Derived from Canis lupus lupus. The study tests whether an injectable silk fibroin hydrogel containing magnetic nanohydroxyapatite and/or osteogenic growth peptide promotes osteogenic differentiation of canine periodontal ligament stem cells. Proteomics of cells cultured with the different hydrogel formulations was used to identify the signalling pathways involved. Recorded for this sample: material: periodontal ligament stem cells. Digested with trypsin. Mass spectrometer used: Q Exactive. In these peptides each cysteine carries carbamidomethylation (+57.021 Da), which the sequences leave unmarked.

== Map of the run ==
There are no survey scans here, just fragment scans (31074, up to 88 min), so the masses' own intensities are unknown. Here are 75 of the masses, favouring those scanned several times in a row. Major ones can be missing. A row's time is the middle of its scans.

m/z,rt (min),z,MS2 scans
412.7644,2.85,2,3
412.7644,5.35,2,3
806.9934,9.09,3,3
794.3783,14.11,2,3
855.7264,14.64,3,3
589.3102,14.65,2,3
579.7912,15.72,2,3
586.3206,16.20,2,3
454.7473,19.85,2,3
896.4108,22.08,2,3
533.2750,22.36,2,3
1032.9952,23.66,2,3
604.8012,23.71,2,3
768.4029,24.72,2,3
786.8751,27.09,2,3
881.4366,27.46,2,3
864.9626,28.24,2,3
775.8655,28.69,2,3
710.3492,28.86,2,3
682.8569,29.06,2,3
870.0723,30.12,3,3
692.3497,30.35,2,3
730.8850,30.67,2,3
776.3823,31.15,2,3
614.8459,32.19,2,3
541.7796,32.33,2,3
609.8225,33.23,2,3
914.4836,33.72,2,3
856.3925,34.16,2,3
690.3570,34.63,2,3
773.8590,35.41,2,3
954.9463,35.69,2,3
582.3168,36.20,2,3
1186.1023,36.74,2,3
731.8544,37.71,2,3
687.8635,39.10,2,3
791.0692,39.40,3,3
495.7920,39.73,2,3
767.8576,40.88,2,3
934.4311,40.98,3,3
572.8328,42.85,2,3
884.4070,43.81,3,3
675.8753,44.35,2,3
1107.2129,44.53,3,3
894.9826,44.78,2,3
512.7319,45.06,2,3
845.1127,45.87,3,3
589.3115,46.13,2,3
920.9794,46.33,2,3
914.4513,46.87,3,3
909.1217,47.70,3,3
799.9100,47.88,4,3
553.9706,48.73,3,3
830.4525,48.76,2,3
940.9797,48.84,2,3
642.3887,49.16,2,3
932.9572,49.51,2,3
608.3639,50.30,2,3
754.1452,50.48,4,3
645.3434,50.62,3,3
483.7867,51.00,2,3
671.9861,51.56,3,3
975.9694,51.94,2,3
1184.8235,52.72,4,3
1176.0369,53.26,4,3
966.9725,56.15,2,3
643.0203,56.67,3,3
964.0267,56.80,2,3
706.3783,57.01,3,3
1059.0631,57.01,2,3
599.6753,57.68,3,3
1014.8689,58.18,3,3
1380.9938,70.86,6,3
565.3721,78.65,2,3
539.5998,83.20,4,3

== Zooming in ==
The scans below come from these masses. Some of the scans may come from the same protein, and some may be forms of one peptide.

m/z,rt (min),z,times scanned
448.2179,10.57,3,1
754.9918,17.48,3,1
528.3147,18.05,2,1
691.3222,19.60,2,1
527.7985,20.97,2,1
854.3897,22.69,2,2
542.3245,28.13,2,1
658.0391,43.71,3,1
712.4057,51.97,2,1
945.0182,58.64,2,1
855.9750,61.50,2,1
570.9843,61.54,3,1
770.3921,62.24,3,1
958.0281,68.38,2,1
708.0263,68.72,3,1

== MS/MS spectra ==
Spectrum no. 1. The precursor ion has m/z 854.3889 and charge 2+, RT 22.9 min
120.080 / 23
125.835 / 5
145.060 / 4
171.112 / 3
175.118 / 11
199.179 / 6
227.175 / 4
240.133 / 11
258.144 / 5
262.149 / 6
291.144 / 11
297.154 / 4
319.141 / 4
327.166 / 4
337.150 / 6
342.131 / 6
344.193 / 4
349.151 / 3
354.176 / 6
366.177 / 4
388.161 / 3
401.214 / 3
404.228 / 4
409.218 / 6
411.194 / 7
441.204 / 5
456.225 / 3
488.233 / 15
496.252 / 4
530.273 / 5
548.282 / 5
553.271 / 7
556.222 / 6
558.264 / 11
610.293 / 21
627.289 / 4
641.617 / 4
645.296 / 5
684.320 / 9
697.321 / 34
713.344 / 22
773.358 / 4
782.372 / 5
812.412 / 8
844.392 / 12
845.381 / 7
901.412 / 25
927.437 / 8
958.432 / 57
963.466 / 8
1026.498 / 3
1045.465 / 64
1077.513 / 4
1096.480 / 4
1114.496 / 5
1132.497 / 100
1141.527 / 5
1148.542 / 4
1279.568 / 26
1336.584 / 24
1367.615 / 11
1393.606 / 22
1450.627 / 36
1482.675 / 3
Matches: {"GSLGGGFSSGGFSGGSFSR": "65%", "GSIGGGFSSGGFSGGSFSR": "30%"}
The sequence fits with Ile and with Leu.
Source protein: Keratin, type I cytoskeletal 10 (KRT10, P13645, Homo sapiens) (or a close relative), a common contaminant
Fragment annotation, assuming the first: 175.118 is y1 +R | 262.149 is y2 +S | 409.218 is y3 +F | 496.252 is y4 +S | 553.271 is y5 +G | 610.293 is y6 +G | 697.321 is y7 +S | 844.392 is y8 +F | 901.412 is y9 +G | 958.432 is y10 +G | 1045.465 is y11 +S | 1132.497 is y12 +S | 1279.568 is y13 +F | 1336.584 is y14 +G | 1393.606 is y15 +G | 1450.627 is y16 +G | 145.060 is b2 +GS | 258.144 is b3 +L | 1114.496 is y12-H2O | 773.358 is y17-H2O(2+) | 240.133 is b3-H2O | 297.154 is b4-H2O | 354.176 is b5-H2O | 411.194 is b6-H2O | 558.264 is b7-H2O | 645.296 is b8-H2O | 845.381 is prec-H2O(2+) | 171.112 is internal LG | 319.141 is internal GGGF | 349.151 is internal GGFS | 120.080 is Imm-F

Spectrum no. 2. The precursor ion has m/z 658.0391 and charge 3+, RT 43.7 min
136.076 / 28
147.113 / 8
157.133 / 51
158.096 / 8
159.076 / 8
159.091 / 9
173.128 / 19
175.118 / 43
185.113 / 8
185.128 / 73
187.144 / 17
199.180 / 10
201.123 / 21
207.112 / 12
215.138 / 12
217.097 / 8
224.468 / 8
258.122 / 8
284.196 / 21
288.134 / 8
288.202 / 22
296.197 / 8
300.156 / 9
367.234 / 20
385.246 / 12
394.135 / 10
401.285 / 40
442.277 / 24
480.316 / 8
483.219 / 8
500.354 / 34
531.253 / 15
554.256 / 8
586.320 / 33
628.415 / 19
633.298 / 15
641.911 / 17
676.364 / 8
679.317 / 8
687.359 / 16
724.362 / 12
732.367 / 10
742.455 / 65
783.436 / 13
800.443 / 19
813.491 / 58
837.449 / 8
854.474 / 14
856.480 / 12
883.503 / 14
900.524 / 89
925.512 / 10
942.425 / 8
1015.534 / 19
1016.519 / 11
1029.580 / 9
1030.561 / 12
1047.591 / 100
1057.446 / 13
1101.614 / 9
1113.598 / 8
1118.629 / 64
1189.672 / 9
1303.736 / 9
Matches: {"ALVTLGNNAAFSANQVIIR": "99%"}
Source protein: Armadillo repeat containing 10 (A0A8C0NDU2)
Fragment annotation: 175.118 is y1 +R | 288.202 is y2 +I | 401.285 is y3 +I | 500.354 is y4 +V | 628.415 is y5 +Q | 742.455 is y6 +N | 813.491 is y7 +A | 900.524 is y8 +S | 1047.591 is y9 +F | 1118.629 is y10 +A | 1189.672 is y11 +A | 185.128 is b2 +AL | 284.196 is b3 +V | 385.246 is b4 +T | 783.436 is b8 | 854.474 is b9 +A | 925.512 is b10 +A | 883.503 is y8-NH3 | 1029.580 is y9-H2O | 1030.561 is y9-NH3 | 367.234 is b4-H2O | 480.316 is b5-H2O | 837.449 is b9-NH3 | 157.133 is a2 | 159.076 is internal SA | 173.128 is internal VT-CO | 187.144 is internal TL-CO | 201.123 is internal VT | 215.138 is internal TL

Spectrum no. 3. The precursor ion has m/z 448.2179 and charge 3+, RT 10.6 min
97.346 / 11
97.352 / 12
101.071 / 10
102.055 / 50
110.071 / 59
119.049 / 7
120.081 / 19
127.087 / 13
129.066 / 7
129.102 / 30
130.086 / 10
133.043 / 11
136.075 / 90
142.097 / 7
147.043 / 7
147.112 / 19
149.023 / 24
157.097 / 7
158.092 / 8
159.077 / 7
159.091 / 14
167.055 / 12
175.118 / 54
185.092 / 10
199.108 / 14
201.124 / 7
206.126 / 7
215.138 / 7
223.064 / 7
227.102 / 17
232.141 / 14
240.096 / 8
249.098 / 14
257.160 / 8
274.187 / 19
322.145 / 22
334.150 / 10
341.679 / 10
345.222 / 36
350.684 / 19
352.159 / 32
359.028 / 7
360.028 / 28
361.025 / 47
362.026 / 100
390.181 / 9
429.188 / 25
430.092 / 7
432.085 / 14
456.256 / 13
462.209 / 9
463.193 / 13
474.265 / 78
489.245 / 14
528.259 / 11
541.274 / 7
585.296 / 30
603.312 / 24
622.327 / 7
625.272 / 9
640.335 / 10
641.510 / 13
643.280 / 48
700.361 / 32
Matches: {"YQHVDPEEAVR": "99%"}
Source protein: N-acyl-phosphatidylethanolamine-hydrolyzing phospholipase D (NAPEPLD, A0A8C0SPU0)
Fragment annotation: 175.118 is y1 +R | 274.187 is y2 +V | 345.222 is y3 +A | 474.265 is y4 +E | 603.312 is y5 +E | 700.361 is y6 +P | 350.684 is y6(2+) | 429.188 is b3 +YQH | 528.259 is b4 +V | 643.280 is b5 +D | 322.145 is b5(2+) | 158.092 is y1-NH3 | 257.160 is y2-NH3 | 456.256 is y4-H2O | 585.296 is y5-H2O | 341.679 is y6-H2O(2+) | 625.272 is b5-H2O | 199.108 is internal PE-CO | 227.102 is internal PE | 352.159 is internal HVD | 101.071 is Imm-Q | 102.055 is Imm-E | 110.071 is Imm-H | 136.075 is Imm-Y

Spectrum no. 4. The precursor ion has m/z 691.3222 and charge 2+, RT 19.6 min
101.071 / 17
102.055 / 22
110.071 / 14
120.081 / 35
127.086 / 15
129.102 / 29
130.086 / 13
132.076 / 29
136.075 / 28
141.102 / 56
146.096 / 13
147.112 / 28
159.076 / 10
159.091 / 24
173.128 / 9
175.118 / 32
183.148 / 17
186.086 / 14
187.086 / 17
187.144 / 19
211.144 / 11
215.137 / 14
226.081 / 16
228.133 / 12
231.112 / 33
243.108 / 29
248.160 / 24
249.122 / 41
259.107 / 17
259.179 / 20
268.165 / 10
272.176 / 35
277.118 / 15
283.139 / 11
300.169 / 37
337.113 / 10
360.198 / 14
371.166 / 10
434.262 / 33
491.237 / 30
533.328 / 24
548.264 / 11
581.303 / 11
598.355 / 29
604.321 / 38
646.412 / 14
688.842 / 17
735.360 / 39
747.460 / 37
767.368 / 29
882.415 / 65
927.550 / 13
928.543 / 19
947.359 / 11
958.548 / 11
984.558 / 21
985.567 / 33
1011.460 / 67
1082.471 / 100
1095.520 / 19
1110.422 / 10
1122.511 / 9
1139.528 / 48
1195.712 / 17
Matches: {"NQQEFMLMNAR": "99%"}
Source protein: Plasminogen receptor with a C-terminal lysine (PLGRKT, A0A8C0RXP4)
Fragment annotation: 175.118 is y1 +R | 360.198 is y3 +NA | 491.237 is y4 +M | 604.321 is y5 +L | 735.360 is y6 +M | 1139.528 is y9 +QEF | 243.108 is b2 +NQ | 371.166 is b3 +Q | 1122.511 is y9-NH3 | 226.081 is b2-NH3 | 101.071 is Imm-Q | 102.055 is Imm-E | 120.081 is Imm-F

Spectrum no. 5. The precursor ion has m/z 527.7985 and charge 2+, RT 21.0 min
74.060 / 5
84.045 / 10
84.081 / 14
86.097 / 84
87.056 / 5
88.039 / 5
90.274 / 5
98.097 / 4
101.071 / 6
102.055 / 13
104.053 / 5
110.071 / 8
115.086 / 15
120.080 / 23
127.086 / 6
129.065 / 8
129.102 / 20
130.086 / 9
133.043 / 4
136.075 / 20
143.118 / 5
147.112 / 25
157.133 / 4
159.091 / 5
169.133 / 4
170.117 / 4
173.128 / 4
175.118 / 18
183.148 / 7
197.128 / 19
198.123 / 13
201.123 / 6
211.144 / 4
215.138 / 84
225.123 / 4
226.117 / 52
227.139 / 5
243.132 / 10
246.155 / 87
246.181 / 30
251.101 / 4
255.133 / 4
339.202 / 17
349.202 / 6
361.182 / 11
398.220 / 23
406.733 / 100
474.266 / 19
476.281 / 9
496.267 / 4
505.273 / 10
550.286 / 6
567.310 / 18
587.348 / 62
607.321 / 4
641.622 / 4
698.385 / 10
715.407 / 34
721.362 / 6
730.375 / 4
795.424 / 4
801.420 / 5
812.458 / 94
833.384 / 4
Matches: {"EIPQLLDAR": "99%"}
Source protein: Neutral cholesterol ester hydrolase 1 (A0A8C0PEW4)
Fragment annotation: 175.118 is y1 +R | 246.155 is y2 +A | 361.182 is y3 +D | 474.266 is y4 +L | 587.348 is y5 +L | 715.407 is y6 +Q | 812.458 is y7 +P | 406.733 is y7(2+) | 243.132 is b2 +EI | 698.385 is y6-NH3 | 349.202 is y6-H2O(2+) | 398.220 is y7-NH3(2+) | 225.123 is b2-H2O | 102.055 is a1 | 215.138 is a2 | 183.148 is internal IP-CO | 198.123 is internal PQ-CO | 211.144 is internal IP | 226.117 is internal PQ | 339.202 is internal IPQ | 567.310 is internal PQLLD | 84.045 is Imm-E-H2O | 86.097 is Imm-L/I | 88.039 is Imm-D | 101.071 is Imm-Q

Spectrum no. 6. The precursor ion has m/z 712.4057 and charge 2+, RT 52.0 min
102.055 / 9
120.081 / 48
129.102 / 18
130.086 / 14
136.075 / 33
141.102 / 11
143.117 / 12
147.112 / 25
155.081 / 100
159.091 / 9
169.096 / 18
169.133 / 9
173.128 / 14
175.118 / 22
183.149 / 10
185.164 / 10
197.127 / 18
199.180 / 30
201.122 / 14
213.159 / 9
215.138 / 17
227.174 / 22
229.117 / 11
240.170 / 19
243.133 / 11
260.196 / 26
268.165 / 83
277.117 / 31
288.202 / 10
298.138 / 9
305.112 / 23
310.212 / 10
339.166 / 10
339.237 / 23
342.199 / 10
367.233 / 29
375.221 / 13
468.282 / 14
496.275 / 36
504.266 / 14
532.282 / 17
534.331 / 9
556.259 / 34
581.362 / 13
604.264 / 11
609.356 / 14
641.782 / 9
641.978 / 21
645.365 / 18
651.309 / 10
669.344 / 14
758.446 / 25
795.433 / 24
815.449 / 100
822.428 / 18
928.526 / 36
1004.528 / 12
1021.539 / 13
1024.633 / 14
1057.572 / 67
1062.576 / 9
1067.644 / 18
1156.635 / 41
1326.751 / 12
Matches: {"PGIVELPTLEDLK": "99%"}
Source protein: NADH dehydrogenase [ubiquinone] 1 alpha subcomplex subunit 8 (NDUFA8, A0A8C0Q1A4)
Fragment annotation: 147.112 is y1 +K | 260.196 is y2 +L | 375.221 is y3 +D | 504.266 is y4 +E | 815.449 is y7 +PTL | 928.526 is y8 +L | 1057.572 is y9 +E | 1156.635 is y10 +V | 1326.751 is y12 +GI | 155.081 is b2 +PG | 268.165 is b3 +I | 367.233 is b4 +V | 496.275 is b5 +E | 609.356 is b6 +L | 129.102 is y1-H2O | 130.086 is y1-NH3 | 240.170 is a3 | 339.237 is a4 | 468.282 is a5 | 581.362 is a6 | 185.164 is internal IV-CO | 197.127 is internal TL-H2O | 201.122 is internal VE-CO | 213.159 is internal IV | 215.138 is internal TL | 229.117 is internal VE | 243.133 is internal EL | 342.199 is internal IVE | 556.259 is internal PTLED | 669.344 is internal PTLEDL | 102.055 is Imm-E

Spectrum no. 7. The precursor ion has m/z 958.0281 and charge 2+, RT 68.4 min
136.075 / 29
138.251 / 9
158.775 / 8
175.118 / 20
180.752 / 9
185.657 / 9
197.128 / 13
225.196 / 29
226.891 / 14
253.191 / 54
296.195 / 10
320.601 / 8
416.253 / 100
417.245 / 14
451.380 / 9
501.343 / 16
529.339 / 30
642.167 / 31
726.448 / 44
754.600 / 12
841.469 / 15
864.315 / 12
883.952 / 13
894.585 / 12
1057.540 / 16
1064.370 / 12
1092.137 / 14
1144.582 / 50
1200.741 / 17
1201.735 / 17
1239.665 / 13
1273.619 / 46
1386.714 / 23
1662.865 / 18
Matches: {"(+26.02)-LLYLLESTDDPVIIER": "80%"}
Source protein: Armadillo repeat containing 10 (A0A8C0NDU2), if the peptide is right
Fragment annotation: 175.118 is y1 +R | 417.245 is y3 +IE | 726.448 is y6 +PVI | 841.469 is y7 +D | 1057.540 is y9 +TD | 1144.582 is y10 +S | 1273.619 is y11 +E | 1386.714 is y12 +L | 1662.865 is y14 +YL | 253.191 is b2 +(+26.02)-LL | 416.253 is b3 +Y | 529.339 is b4 +L | 225.196 is a2 | 501.343 is a4 | 197.128 is internal PV | 136.075 is Imm-Y

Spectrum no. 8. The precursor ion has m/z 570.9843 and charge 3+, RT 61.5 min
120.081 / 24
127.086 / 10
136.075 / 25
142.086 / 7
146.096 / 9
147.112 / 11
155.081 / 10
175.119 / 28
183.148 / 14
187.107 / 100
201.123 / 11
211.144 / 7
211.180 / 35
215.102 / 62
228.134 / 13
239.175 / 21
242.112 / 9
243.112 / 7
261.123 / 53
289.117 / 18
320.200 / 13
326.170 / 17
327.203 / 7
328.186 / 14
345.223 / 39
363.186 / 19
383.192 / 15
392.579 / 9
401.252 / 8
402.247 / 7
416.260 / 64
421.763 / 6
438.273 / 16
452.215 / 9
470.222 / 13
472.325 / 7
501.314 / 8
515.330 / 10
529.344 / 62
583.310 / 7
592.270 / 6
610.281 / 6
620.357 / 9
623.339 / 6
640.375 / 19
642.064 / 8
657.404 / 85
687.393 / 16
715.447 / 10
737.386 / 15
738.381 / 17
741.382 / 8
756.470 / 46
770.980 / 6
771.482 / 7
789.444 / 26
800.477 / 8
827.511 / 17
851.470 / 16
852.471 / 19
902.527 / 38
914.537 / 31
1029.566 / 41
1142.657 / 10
Matches: {"DVLSGPLDSAVQLAGLR": "99%"}
Source protein: Armadillo repeat containing 10 (A0A8C0NDU2)
Fragment annotation: 175.119 is y1 +R | 345.223 is y3 +GL | 416.260 is y4 +A | 529.344 is y5 +L | 657.404 is y6 +Q | 756.470 is y7 +V | 827.511 is y8 +A | 914.537 is y9 +S | 1029.566 is y10 +D | 1142.657 is y11 +L | 620.357 is y12(2+) +P | 215.102 is b2 +DV | 328.186 is b3 +L | 640.375 is y6-NH3 | 789.444 is y16-H2O(2+) | 187.107 is a2 | 127.086 is internal GP-CO | 155.081 is internal GP | 183.148 is internal PL-CO | 201.123 is internal LS | 211.144 is internal PL | 228.134 is internal VQ | 242.112 is internal SGP | 326.170 is internal PLD | 383.192 is internal GPLD | 583.310 is internal PLDSAV

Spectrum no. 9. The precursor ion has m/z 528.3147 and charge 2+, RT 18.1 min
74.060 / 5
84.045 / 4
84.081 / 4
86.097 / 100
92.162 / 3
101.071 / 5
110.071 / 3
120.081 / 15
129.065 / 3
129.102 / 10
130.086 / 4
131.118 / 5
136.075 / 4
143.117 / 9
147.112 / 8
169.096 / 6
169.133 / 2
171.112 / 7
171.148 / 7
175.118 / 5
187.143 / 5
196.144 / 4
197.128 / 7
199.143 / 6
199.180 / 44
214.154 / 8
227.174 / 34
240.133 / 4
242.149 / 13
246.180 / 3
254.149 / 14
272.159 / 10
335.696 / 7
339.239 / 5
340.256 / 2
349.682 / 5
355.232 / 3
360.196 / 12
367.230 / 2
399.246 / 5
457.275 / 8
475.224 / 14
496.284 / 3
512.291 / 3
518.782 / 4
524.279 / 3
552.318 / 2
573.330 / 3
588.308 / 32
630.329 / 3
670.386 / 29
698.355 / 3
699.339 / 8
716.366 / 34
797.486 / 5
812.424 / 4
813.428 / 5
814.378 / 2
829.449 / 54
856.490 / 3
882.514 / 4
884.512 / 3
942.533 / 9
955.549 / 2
Matches: {"ILLQIDNAR": "95%", "LILQIDNAR": "5%"}
The sequence fits with Ile and with Leu.
Source protein: Keratin, type I cytoskeletal 10 (KRT10, P13645, Homo sapiens) (or a close relative), a common contaminant
Fragment annotation, assuming the first: 175.118 is y1 +R | 360.196 is y3 +NA | 475.224 is y4 +D | 588.308 is y5 +I | 716.366 is y6 +Q | 829.449 is y7 +L | 942.533 is y8 +L | 227.174 is b2 +IL | 340.256 is b3 +L | 698.355 is y6-H2O | 699.339 is y6-NH3 | 349.682 is y6-H2O(2+) | 812.424 is y7-NH3 | 199.180 is a2 | 214.154 is internal LQ-CO | 242.149 is internal LQ | 355.232 is internal LLQ | 84.045 is Imm-Q-NH3 | 86.097 is Imm-L/I | 101.071 is Imm-Q

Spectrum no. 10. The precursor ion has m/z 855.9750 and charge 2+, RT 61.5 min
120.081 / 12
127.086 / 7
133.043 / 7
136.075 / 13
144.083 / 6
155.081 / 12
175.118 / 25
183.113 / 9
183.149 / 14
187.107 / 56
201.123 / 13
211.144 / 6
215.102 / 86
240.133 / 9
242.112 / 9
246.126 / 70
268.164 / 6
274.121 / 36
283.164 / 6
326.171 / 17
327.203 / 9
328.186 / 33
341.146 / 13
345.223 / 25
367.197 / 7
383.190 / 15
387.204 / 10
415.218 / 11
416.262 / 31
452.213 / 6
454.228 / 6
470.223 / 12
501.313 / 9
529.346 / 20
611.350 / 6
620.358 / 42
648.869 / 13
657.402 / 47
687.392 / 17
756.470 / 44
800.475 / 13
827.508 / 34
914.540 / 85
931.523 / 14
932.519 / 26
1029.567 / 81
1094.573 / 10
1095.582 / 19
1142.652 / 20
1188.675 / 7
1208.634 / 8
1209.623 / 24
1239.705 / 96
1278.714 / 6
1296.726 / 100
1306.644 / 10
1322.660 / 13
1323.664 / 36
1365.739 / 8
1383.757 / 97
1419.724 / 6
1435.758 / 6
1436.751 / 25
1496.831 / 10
Same neutral mass as scan 8, at another charge and at about the same time. Shared peaks include scan 8's y5, y6, y7, y8, y9, y10, y11 and y12(2+).
Matches: {"DVLSGPLDSAVQLAGLR": "99%"}
Source protein: Armadillo repeat containing 10 (A0A8C0NDU2)
Fragment annotation: 175.118 is y1 +R | 345.223 is y3 +GL | 416.262 is y4 +A | 529.346 is y5 +L | 657.402 is y6 +Q | 756.470 is y7 +V | 827.508 is y8 +A | 914.540 is y9 +S | 1029.567 is y10 +D | 1142.652 is y11 +L | 1239.705 is y12 +P | 620.358 is y12(2+) | 1296.726 is y13 +G | 648.869 is y13(2+) | 1383.757 is y14 +S | 1496.831 is y15 +L | 215.102 is b2 +DV | 328.186 is b3 +L | 415.218 is b4 +S | 611.350 is y12-H2O(2+) | 1278.714 is y13-H2O | 1365.739 is y14-H2O | 454.228 is b5-H2O | 187.107 is a2 | 127.086 is internal GP-CO | 155.081 is internal GP | 183.113 is internal LS-H2O | 183.149 is internal PL-CO | 201.123 is internal LS | 211.144 is internal PL | 242.112 is internal SGP | 268.164 is internal GPL | 326.171 is internal PLD | 383.190 is internal GPLD

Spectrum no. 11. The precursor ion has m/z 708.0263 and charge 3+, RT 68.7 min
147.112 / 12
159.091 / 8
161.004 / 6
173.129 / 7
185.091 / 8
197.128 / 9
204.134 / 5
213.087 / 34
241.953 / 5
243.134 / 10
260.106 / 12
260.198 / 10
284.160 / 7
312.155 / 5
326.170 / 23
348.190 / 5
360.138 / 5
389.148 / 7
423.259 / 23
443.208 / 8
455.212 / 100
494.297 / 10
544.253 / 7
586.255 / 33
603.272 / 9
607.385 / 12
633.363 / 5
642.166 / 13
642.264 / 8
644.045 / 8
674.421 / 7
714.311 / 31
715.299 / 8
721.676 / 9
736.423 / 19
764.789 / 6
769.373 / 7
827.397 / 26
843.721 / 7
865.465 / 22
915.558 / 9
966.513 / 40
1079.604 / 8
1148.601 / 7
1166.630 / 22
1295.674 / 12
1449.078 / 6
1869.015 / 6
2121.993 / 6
Matches: {"(+26.02)-ADLEMQIESLTEELAYLK": "90%"}
Source protein: Keratin, type I cytoskeletal 10 (KRT10, P13645, Homo sapiens) (or a close relative), a common contaminant
Fragment annotation: 147.112 is y1 +K | 260.198 is y2 +L | 423.259 is y3 +Y | 494.297 is y4 +A | 607.385 is y5 +L | 736.423 is y6 +E | 865.465 is y7 +E | 966.513 is y8 +T | 1079.604 is y9 +L | 1166.630 is y10 +S | 1295.674 is y11 +E | 213.087 is b2 +(+26.02)-AD | 326.170 is b3 +L | 455.212 is b4 +E | 586.255 is b5 +M | 714.311 is b6 +Q | 827.397 is b7 +I | 185.091 is a2 | 243.134 is internal LE | 260.106 is internal MQ | 348.190 is internal LAY | 360.138 is internal TEE | 389.148 is internal EMQ

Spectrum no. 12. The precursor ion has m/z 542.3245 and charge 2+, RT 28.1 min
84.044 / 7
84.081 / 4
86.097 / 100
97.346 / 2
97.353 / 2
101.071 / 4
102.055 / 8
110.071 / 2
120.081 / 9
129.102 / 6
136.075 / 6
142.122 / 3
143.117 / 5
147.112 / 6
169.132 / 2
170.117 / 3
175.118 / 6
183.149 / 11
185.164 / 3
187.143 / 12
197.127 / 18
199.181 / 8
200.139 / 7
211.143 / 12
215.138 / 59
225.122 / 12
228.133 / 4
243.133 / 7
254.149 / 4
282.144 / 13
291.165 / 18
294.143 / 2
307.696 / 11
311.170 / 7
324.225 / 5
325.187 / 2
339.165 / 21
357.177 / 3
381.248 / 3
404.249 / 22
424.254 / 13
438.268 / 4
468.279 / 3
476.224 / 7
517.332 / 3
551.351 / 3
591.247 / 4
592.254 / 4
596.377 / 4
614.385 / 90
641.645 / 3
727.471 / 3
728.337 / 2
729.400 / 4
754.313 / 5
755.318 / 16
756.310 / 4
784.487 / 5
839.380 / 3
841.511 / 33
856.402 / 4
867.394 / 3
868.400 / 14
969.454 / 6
Matches: {"ELGGIPIIGSK": "99%"}
Source protein: Armadillo repeat containing 10 (A0A8C0NDU2)
Fragment annotation: 147.112 is y1 +K | 291.165 is y3 +GS | 404.249 is y4 +I | 517.332 is y5 +I | 614.385 is y6 +P | 307.696 is y6(2+) | 727.471 is y7 +I | 784.487 is y8 +G | 841.511 is y9 +G | 243.133 is b2 +EL | 357.177 is b4 +GG | 129.102 is y1-H2O | 596.377 is y6-H2O | 225.122 is b2-H2O | 282.144 is b3-H2O | 339.165 is b4-H2O | 102.055 is a1 | 215.138 is a2 | 183.149 is internal IP-CO | 211.143 is internal IP | 228.133 is internal LGG | 324.225 is internal IPI | 325.187 is internal GGIP | 381.248 is internal GIPI | 468.279 is internal PIIGS | 84.044 is Imm-E-H2O | 84.081 is Imm-K-NH3 | 86.097 is Imm-L/I
Probably mixed in: LTIYDWDR (2+, m/z 541.27): 175.118 is y1 | 476.224 is y3 | 591.247 is y4 | 754.313 is y5 | 867.394 is y6

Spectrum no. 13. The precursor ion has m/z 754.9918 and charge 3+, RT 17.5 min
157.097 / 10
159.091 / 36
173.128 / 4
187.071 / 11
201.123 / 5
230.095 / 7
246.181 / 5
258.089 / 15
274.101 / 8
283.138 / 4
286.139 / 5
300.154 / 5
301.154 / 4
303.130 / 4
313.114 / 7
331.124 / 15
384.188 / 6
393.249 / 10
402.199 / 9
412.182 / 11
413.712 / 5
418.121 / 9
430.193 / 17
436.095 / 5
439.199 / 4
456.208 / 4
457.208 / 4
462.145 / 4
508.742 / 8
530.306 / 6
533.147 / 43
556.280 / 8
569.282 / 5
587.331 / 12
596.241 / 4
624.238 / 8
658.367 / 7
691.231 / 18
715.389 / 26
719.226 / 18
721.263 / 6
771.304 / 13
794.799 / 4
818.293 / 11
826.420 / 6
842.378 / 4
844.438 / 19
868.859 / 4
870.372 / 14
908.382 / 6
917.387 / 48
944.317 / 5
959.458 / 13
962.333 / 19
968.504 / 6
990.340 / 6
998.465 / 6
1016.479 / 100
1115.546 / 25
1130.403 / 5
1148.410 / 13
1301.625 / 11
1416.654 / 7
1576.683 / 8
Matches: {"VGSGEPCCDWVGDEGAGHFVK": "99%"}
Source protein: 6-phosphogluconate dehydrogenase, decarboxylating (PGD, A0A8C0NZ22)
Fragment annotation: 246.181 is y2 +VK | 393.249 is y3 +F | 530.306 is y4 +H | 587.331 is y5 +G | 658.367 is y6 +A | 715.389 is y7 +G | 844.438 is y8 +E | 959.458 is y9 +D | 1016.479 is y10 +G | 508.742 is y10(2+) | 1115.546 is y11 +V | 1301.625 is y12 +W | 1416.654 is y13 +D | 1576.683 is y14 +C | 868.859 is y15(2+) +C | 917.387 is y16(2+) +P | 157.097 is b2 +VG | 301.154 is b4 +SG | 430.193 is b5 +E | 962.333 is b9 | 1148.410 is b10 +W | 826.420 is y8-H2O | 413.712 is y8-H2O(2+) | 998.465 is y10-H2O | 908.382 is y16-H2O(2+) | 283.138 is b4-H2O | 412.182 is b5-H2O | 944.317 is b9-H2O | 1130.403 is b10-H2O | 402.199 is a5 | 187.071 is internal GE | 230.095 is internal PC-CO | 258.089 is internal PC | 274.101 is internal SGE | 331.124 is internal GSGE | 418.121 is internal PCC | 436.095 is internal CCD | 462.145 is internal CDW | 533.147 is internal PCCD | 719.226 is internal PCCDW | 818.293 is internal PCCDWV | 159.091 is Imm-W

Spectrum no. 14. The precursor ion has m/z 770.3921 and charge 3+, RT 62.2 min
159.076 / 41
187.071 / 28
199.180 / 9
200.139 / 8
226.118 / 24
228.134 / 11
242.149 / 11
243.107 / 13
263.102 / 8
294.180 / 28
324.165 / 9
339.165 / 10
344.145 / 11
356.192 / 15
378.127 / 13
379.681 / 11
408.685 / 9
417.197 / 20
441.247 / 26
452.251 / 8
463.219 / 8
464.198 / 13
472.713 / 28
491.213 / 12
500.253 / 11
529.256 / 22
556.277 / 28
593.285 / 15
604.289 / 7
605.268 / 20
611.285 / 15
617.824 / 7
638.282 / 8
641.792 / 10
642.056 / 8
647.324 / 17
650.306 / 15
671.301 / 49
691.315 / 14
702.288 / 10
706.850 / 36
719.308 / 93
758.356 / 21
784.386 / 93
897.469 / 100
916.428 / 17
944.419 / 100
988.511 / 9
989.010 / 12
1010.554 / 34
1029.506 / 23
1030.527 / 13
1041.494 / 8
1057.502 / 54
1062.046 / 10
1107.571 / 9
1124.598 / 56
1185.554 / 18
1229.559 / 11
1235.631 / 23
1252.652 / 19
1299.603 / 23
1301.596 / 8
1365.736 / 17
Matches: {"DAFDRNPQLQNLLLDDFFK": "99%"}
Source protein: 6-phosphogluconate dehydrogenase, decarboxylating (PGD, A0A8C0NZ22)
Fragment annotation: 294.180 is y2 +FK | 441.247 is y3 +F | 556.277 is y4 +D | 671.301 is y5 +D | 784.386 is y6 +L | 897.469 is y7 +L | 1010.554 is y8 +L | 1124.598 is y9 +N | 1252.652 is y10 +Q | 1365.736 is y11 +L | 988.511 is y16(2+) | 1062.046 is y17(2+) +F | 187.071 is b2 +DA | 605.268 is b5 +FDR | 719.308 is b6 +N | 408.685 is b7(2+) +P | 944.419 is b8 +Q | 472.713 is b8(2+) | 1057.502 is b9 +L | 529.256 is b9(2+) | 1185.554 is b10 +Q | 593.285 is b10(2+) | 1299.603 is b11 +N | 650.306 is b11(2+) | 706.850 is b12(2+) +L | 1107.571 is y9-NH3 | 1235.631 is y10-NH3 | 617.824 is y10-H2O(2+) | 702.288 is b6-NH3 | 464.198 is b8-NH3(2+) | 641.792 is b11-NH3(2+) | 159.076 is a2 | 691.315 is a6 | 916.428 is a8 | 1029.506 is a9 | 200.139 is internal NL-CO | 226.118 is internal PQ | 228.134 is internal NL | 242.149 is internal QL | 243.107 is internal QN | 263.102 is internal FD | 344.145 is internal LDD | 356.192 is internal LQN | 378.127 is internal DDF | 491.213 is internal LDDF | 989.010 is y16(2+) 13C

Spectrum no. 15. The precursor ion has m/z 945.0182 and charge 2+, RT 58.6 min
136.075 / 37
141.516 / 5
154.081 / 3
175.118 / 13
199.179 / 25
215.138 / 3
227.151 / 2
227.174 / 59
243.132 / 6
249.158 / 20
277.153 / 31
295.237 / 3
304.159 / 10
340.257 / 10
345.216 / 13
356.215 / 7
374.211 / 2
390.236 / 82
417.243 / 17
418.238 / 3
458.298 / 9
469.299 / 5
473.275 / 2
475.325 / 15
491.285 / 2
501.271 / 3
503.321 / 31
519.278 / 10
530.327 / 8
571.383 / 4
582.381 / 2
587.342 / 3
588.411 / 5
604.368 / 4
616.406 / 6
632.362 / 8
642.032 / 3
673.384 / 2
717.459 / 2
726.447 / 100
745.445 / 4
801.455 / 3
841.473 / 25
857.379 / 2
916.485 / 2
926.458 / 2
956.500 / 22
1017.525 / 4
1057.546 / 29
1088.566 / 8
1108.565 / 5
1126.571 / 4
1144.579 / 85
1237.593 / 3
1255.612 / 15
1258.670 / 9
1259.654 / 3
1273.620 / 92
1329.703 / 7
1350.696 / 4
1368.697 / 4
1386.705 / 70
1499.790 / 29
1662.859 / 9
Matches: {"LLYLLESTDDPVIIER": "99%"}
Source protein: Armadillo repeat containing 10 (A0A8C0NDU2)
Fragment annotation: 175.118 is y1 +R | 304.159 is y2 +E | 417.243 is y3 +I | 530.327 is y4 +I | 726.447 is y6 +PV | 841.473 is y7 +D | 956.500 is y8 +D | 1057.546 is y9 +T | 1144.579 is y10 +S | 1273.620 is y11 +E | 1386.705 is y12 +L | 1499.790 is y13 +L | 1662.859 is y14 +Y | 227.174 is b2 +LL | 390.236 is b3 +Y | 503.321 is b4 +L | 616.406 is b5 +L | 745.445 is b6 +E | 1126.571 is y10-H2O | 1255.612 is y11-H2O | 1368.697 is y12-H2O | 199.179 is a2 | 475.325 is a4 | 588.411 is a5 | 215.138 is internal LE-CO | 243.132 is internal LE | 249.158 is internal LY-CO | 277.153 is internal LY | 356.215 is internal LLE | 519.278 is internal YLLE | 136.075 is Imm-Y

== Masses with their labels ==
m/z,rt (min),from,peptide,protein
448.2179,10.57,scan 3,YQHVDPEEAVR,NAPEPLD
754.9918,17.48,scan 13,VGSGEPCCDWVGDEGAGHFVK,PGD
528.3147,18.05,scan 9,ILLQIDNAR,"KRT10 of Homo sapiens (or a close relative), a contaminant"
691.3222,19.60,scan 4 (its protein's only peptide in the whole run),NQQEFMLMNAR,PLGRKT (rests on one peptide)
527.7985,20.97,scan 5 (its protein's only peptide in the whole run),EIPQLLDAR,Neutral cholesterol ester hydrolase 1 (A0A8C0PEW4) (rests on one peptide)
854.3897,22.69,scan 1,GSLGGGFSSGGFSGGSFSR (I or L uncertain),"KRT10 of Homo sapiens (or a close relative), a contaminant"
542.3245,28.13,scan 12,ELGGIPIIGSK,Armadillo repeat containing 10 (A0A8C0NDU2)
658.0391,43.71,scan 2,ALVTLGNNAAFSANQVIIR,Armadillo repeat containing 10 (A0A8C0NDU2)
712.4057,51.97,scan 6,PGIVELPTLEDLK,NDUFA8
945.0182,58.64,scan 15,LLYLLESTDDPVIIER,Armadillo repeat containing 10 (A0A8C0NDU2)
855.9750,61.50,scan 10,DVLSGPLDSAVQLAGLR,Armadillo repeat containing 10 (A0A8C0NDU2)
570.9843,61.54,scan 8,DVLSGPLDSAVQLAGLR,Armadillo repeat containing 10 (A0A8C0NDU2)
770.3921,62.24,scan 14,DAFDRNPQLQNLLLDDFFK,PGD
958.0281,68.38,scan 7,(+26.02)-LLYLLESTDDPVIIER (uncertain),"Armadillo repeat containing 10 (A0A8C0NDU2), if the peptide is right"
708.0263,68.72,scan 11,(+26.02)-ADLEMQIESLTEELAYLK,"KRT10 of Homo sapiens (or a close relative), a contaminant"

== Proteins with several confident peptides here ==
- Scans 1, 9 and 11: 3 peptides of Keratin, type I cytoskeletal 10 (KRT10, P13645, Homo sapiens), a common contaminant. These scans cover residues 41-59, 220-228 and 267-284 of its 584 residues.
- Scans 2, 8, 10, 12 and 15: 4 peptides of Armadillo repeat containing 10 (A0A8C0NDU2). These scans cover residues 235-280 and 319-335 of its 484 residues. Scan 7 may belong here too.
- Scans 13 and 14: 2 peptides of 6-phosphogluconate dehydrogenase, decarboxylating (PGD, A0A8C0NZ22). These scans cover residues 164-184 and 378-396 of its 563 residues.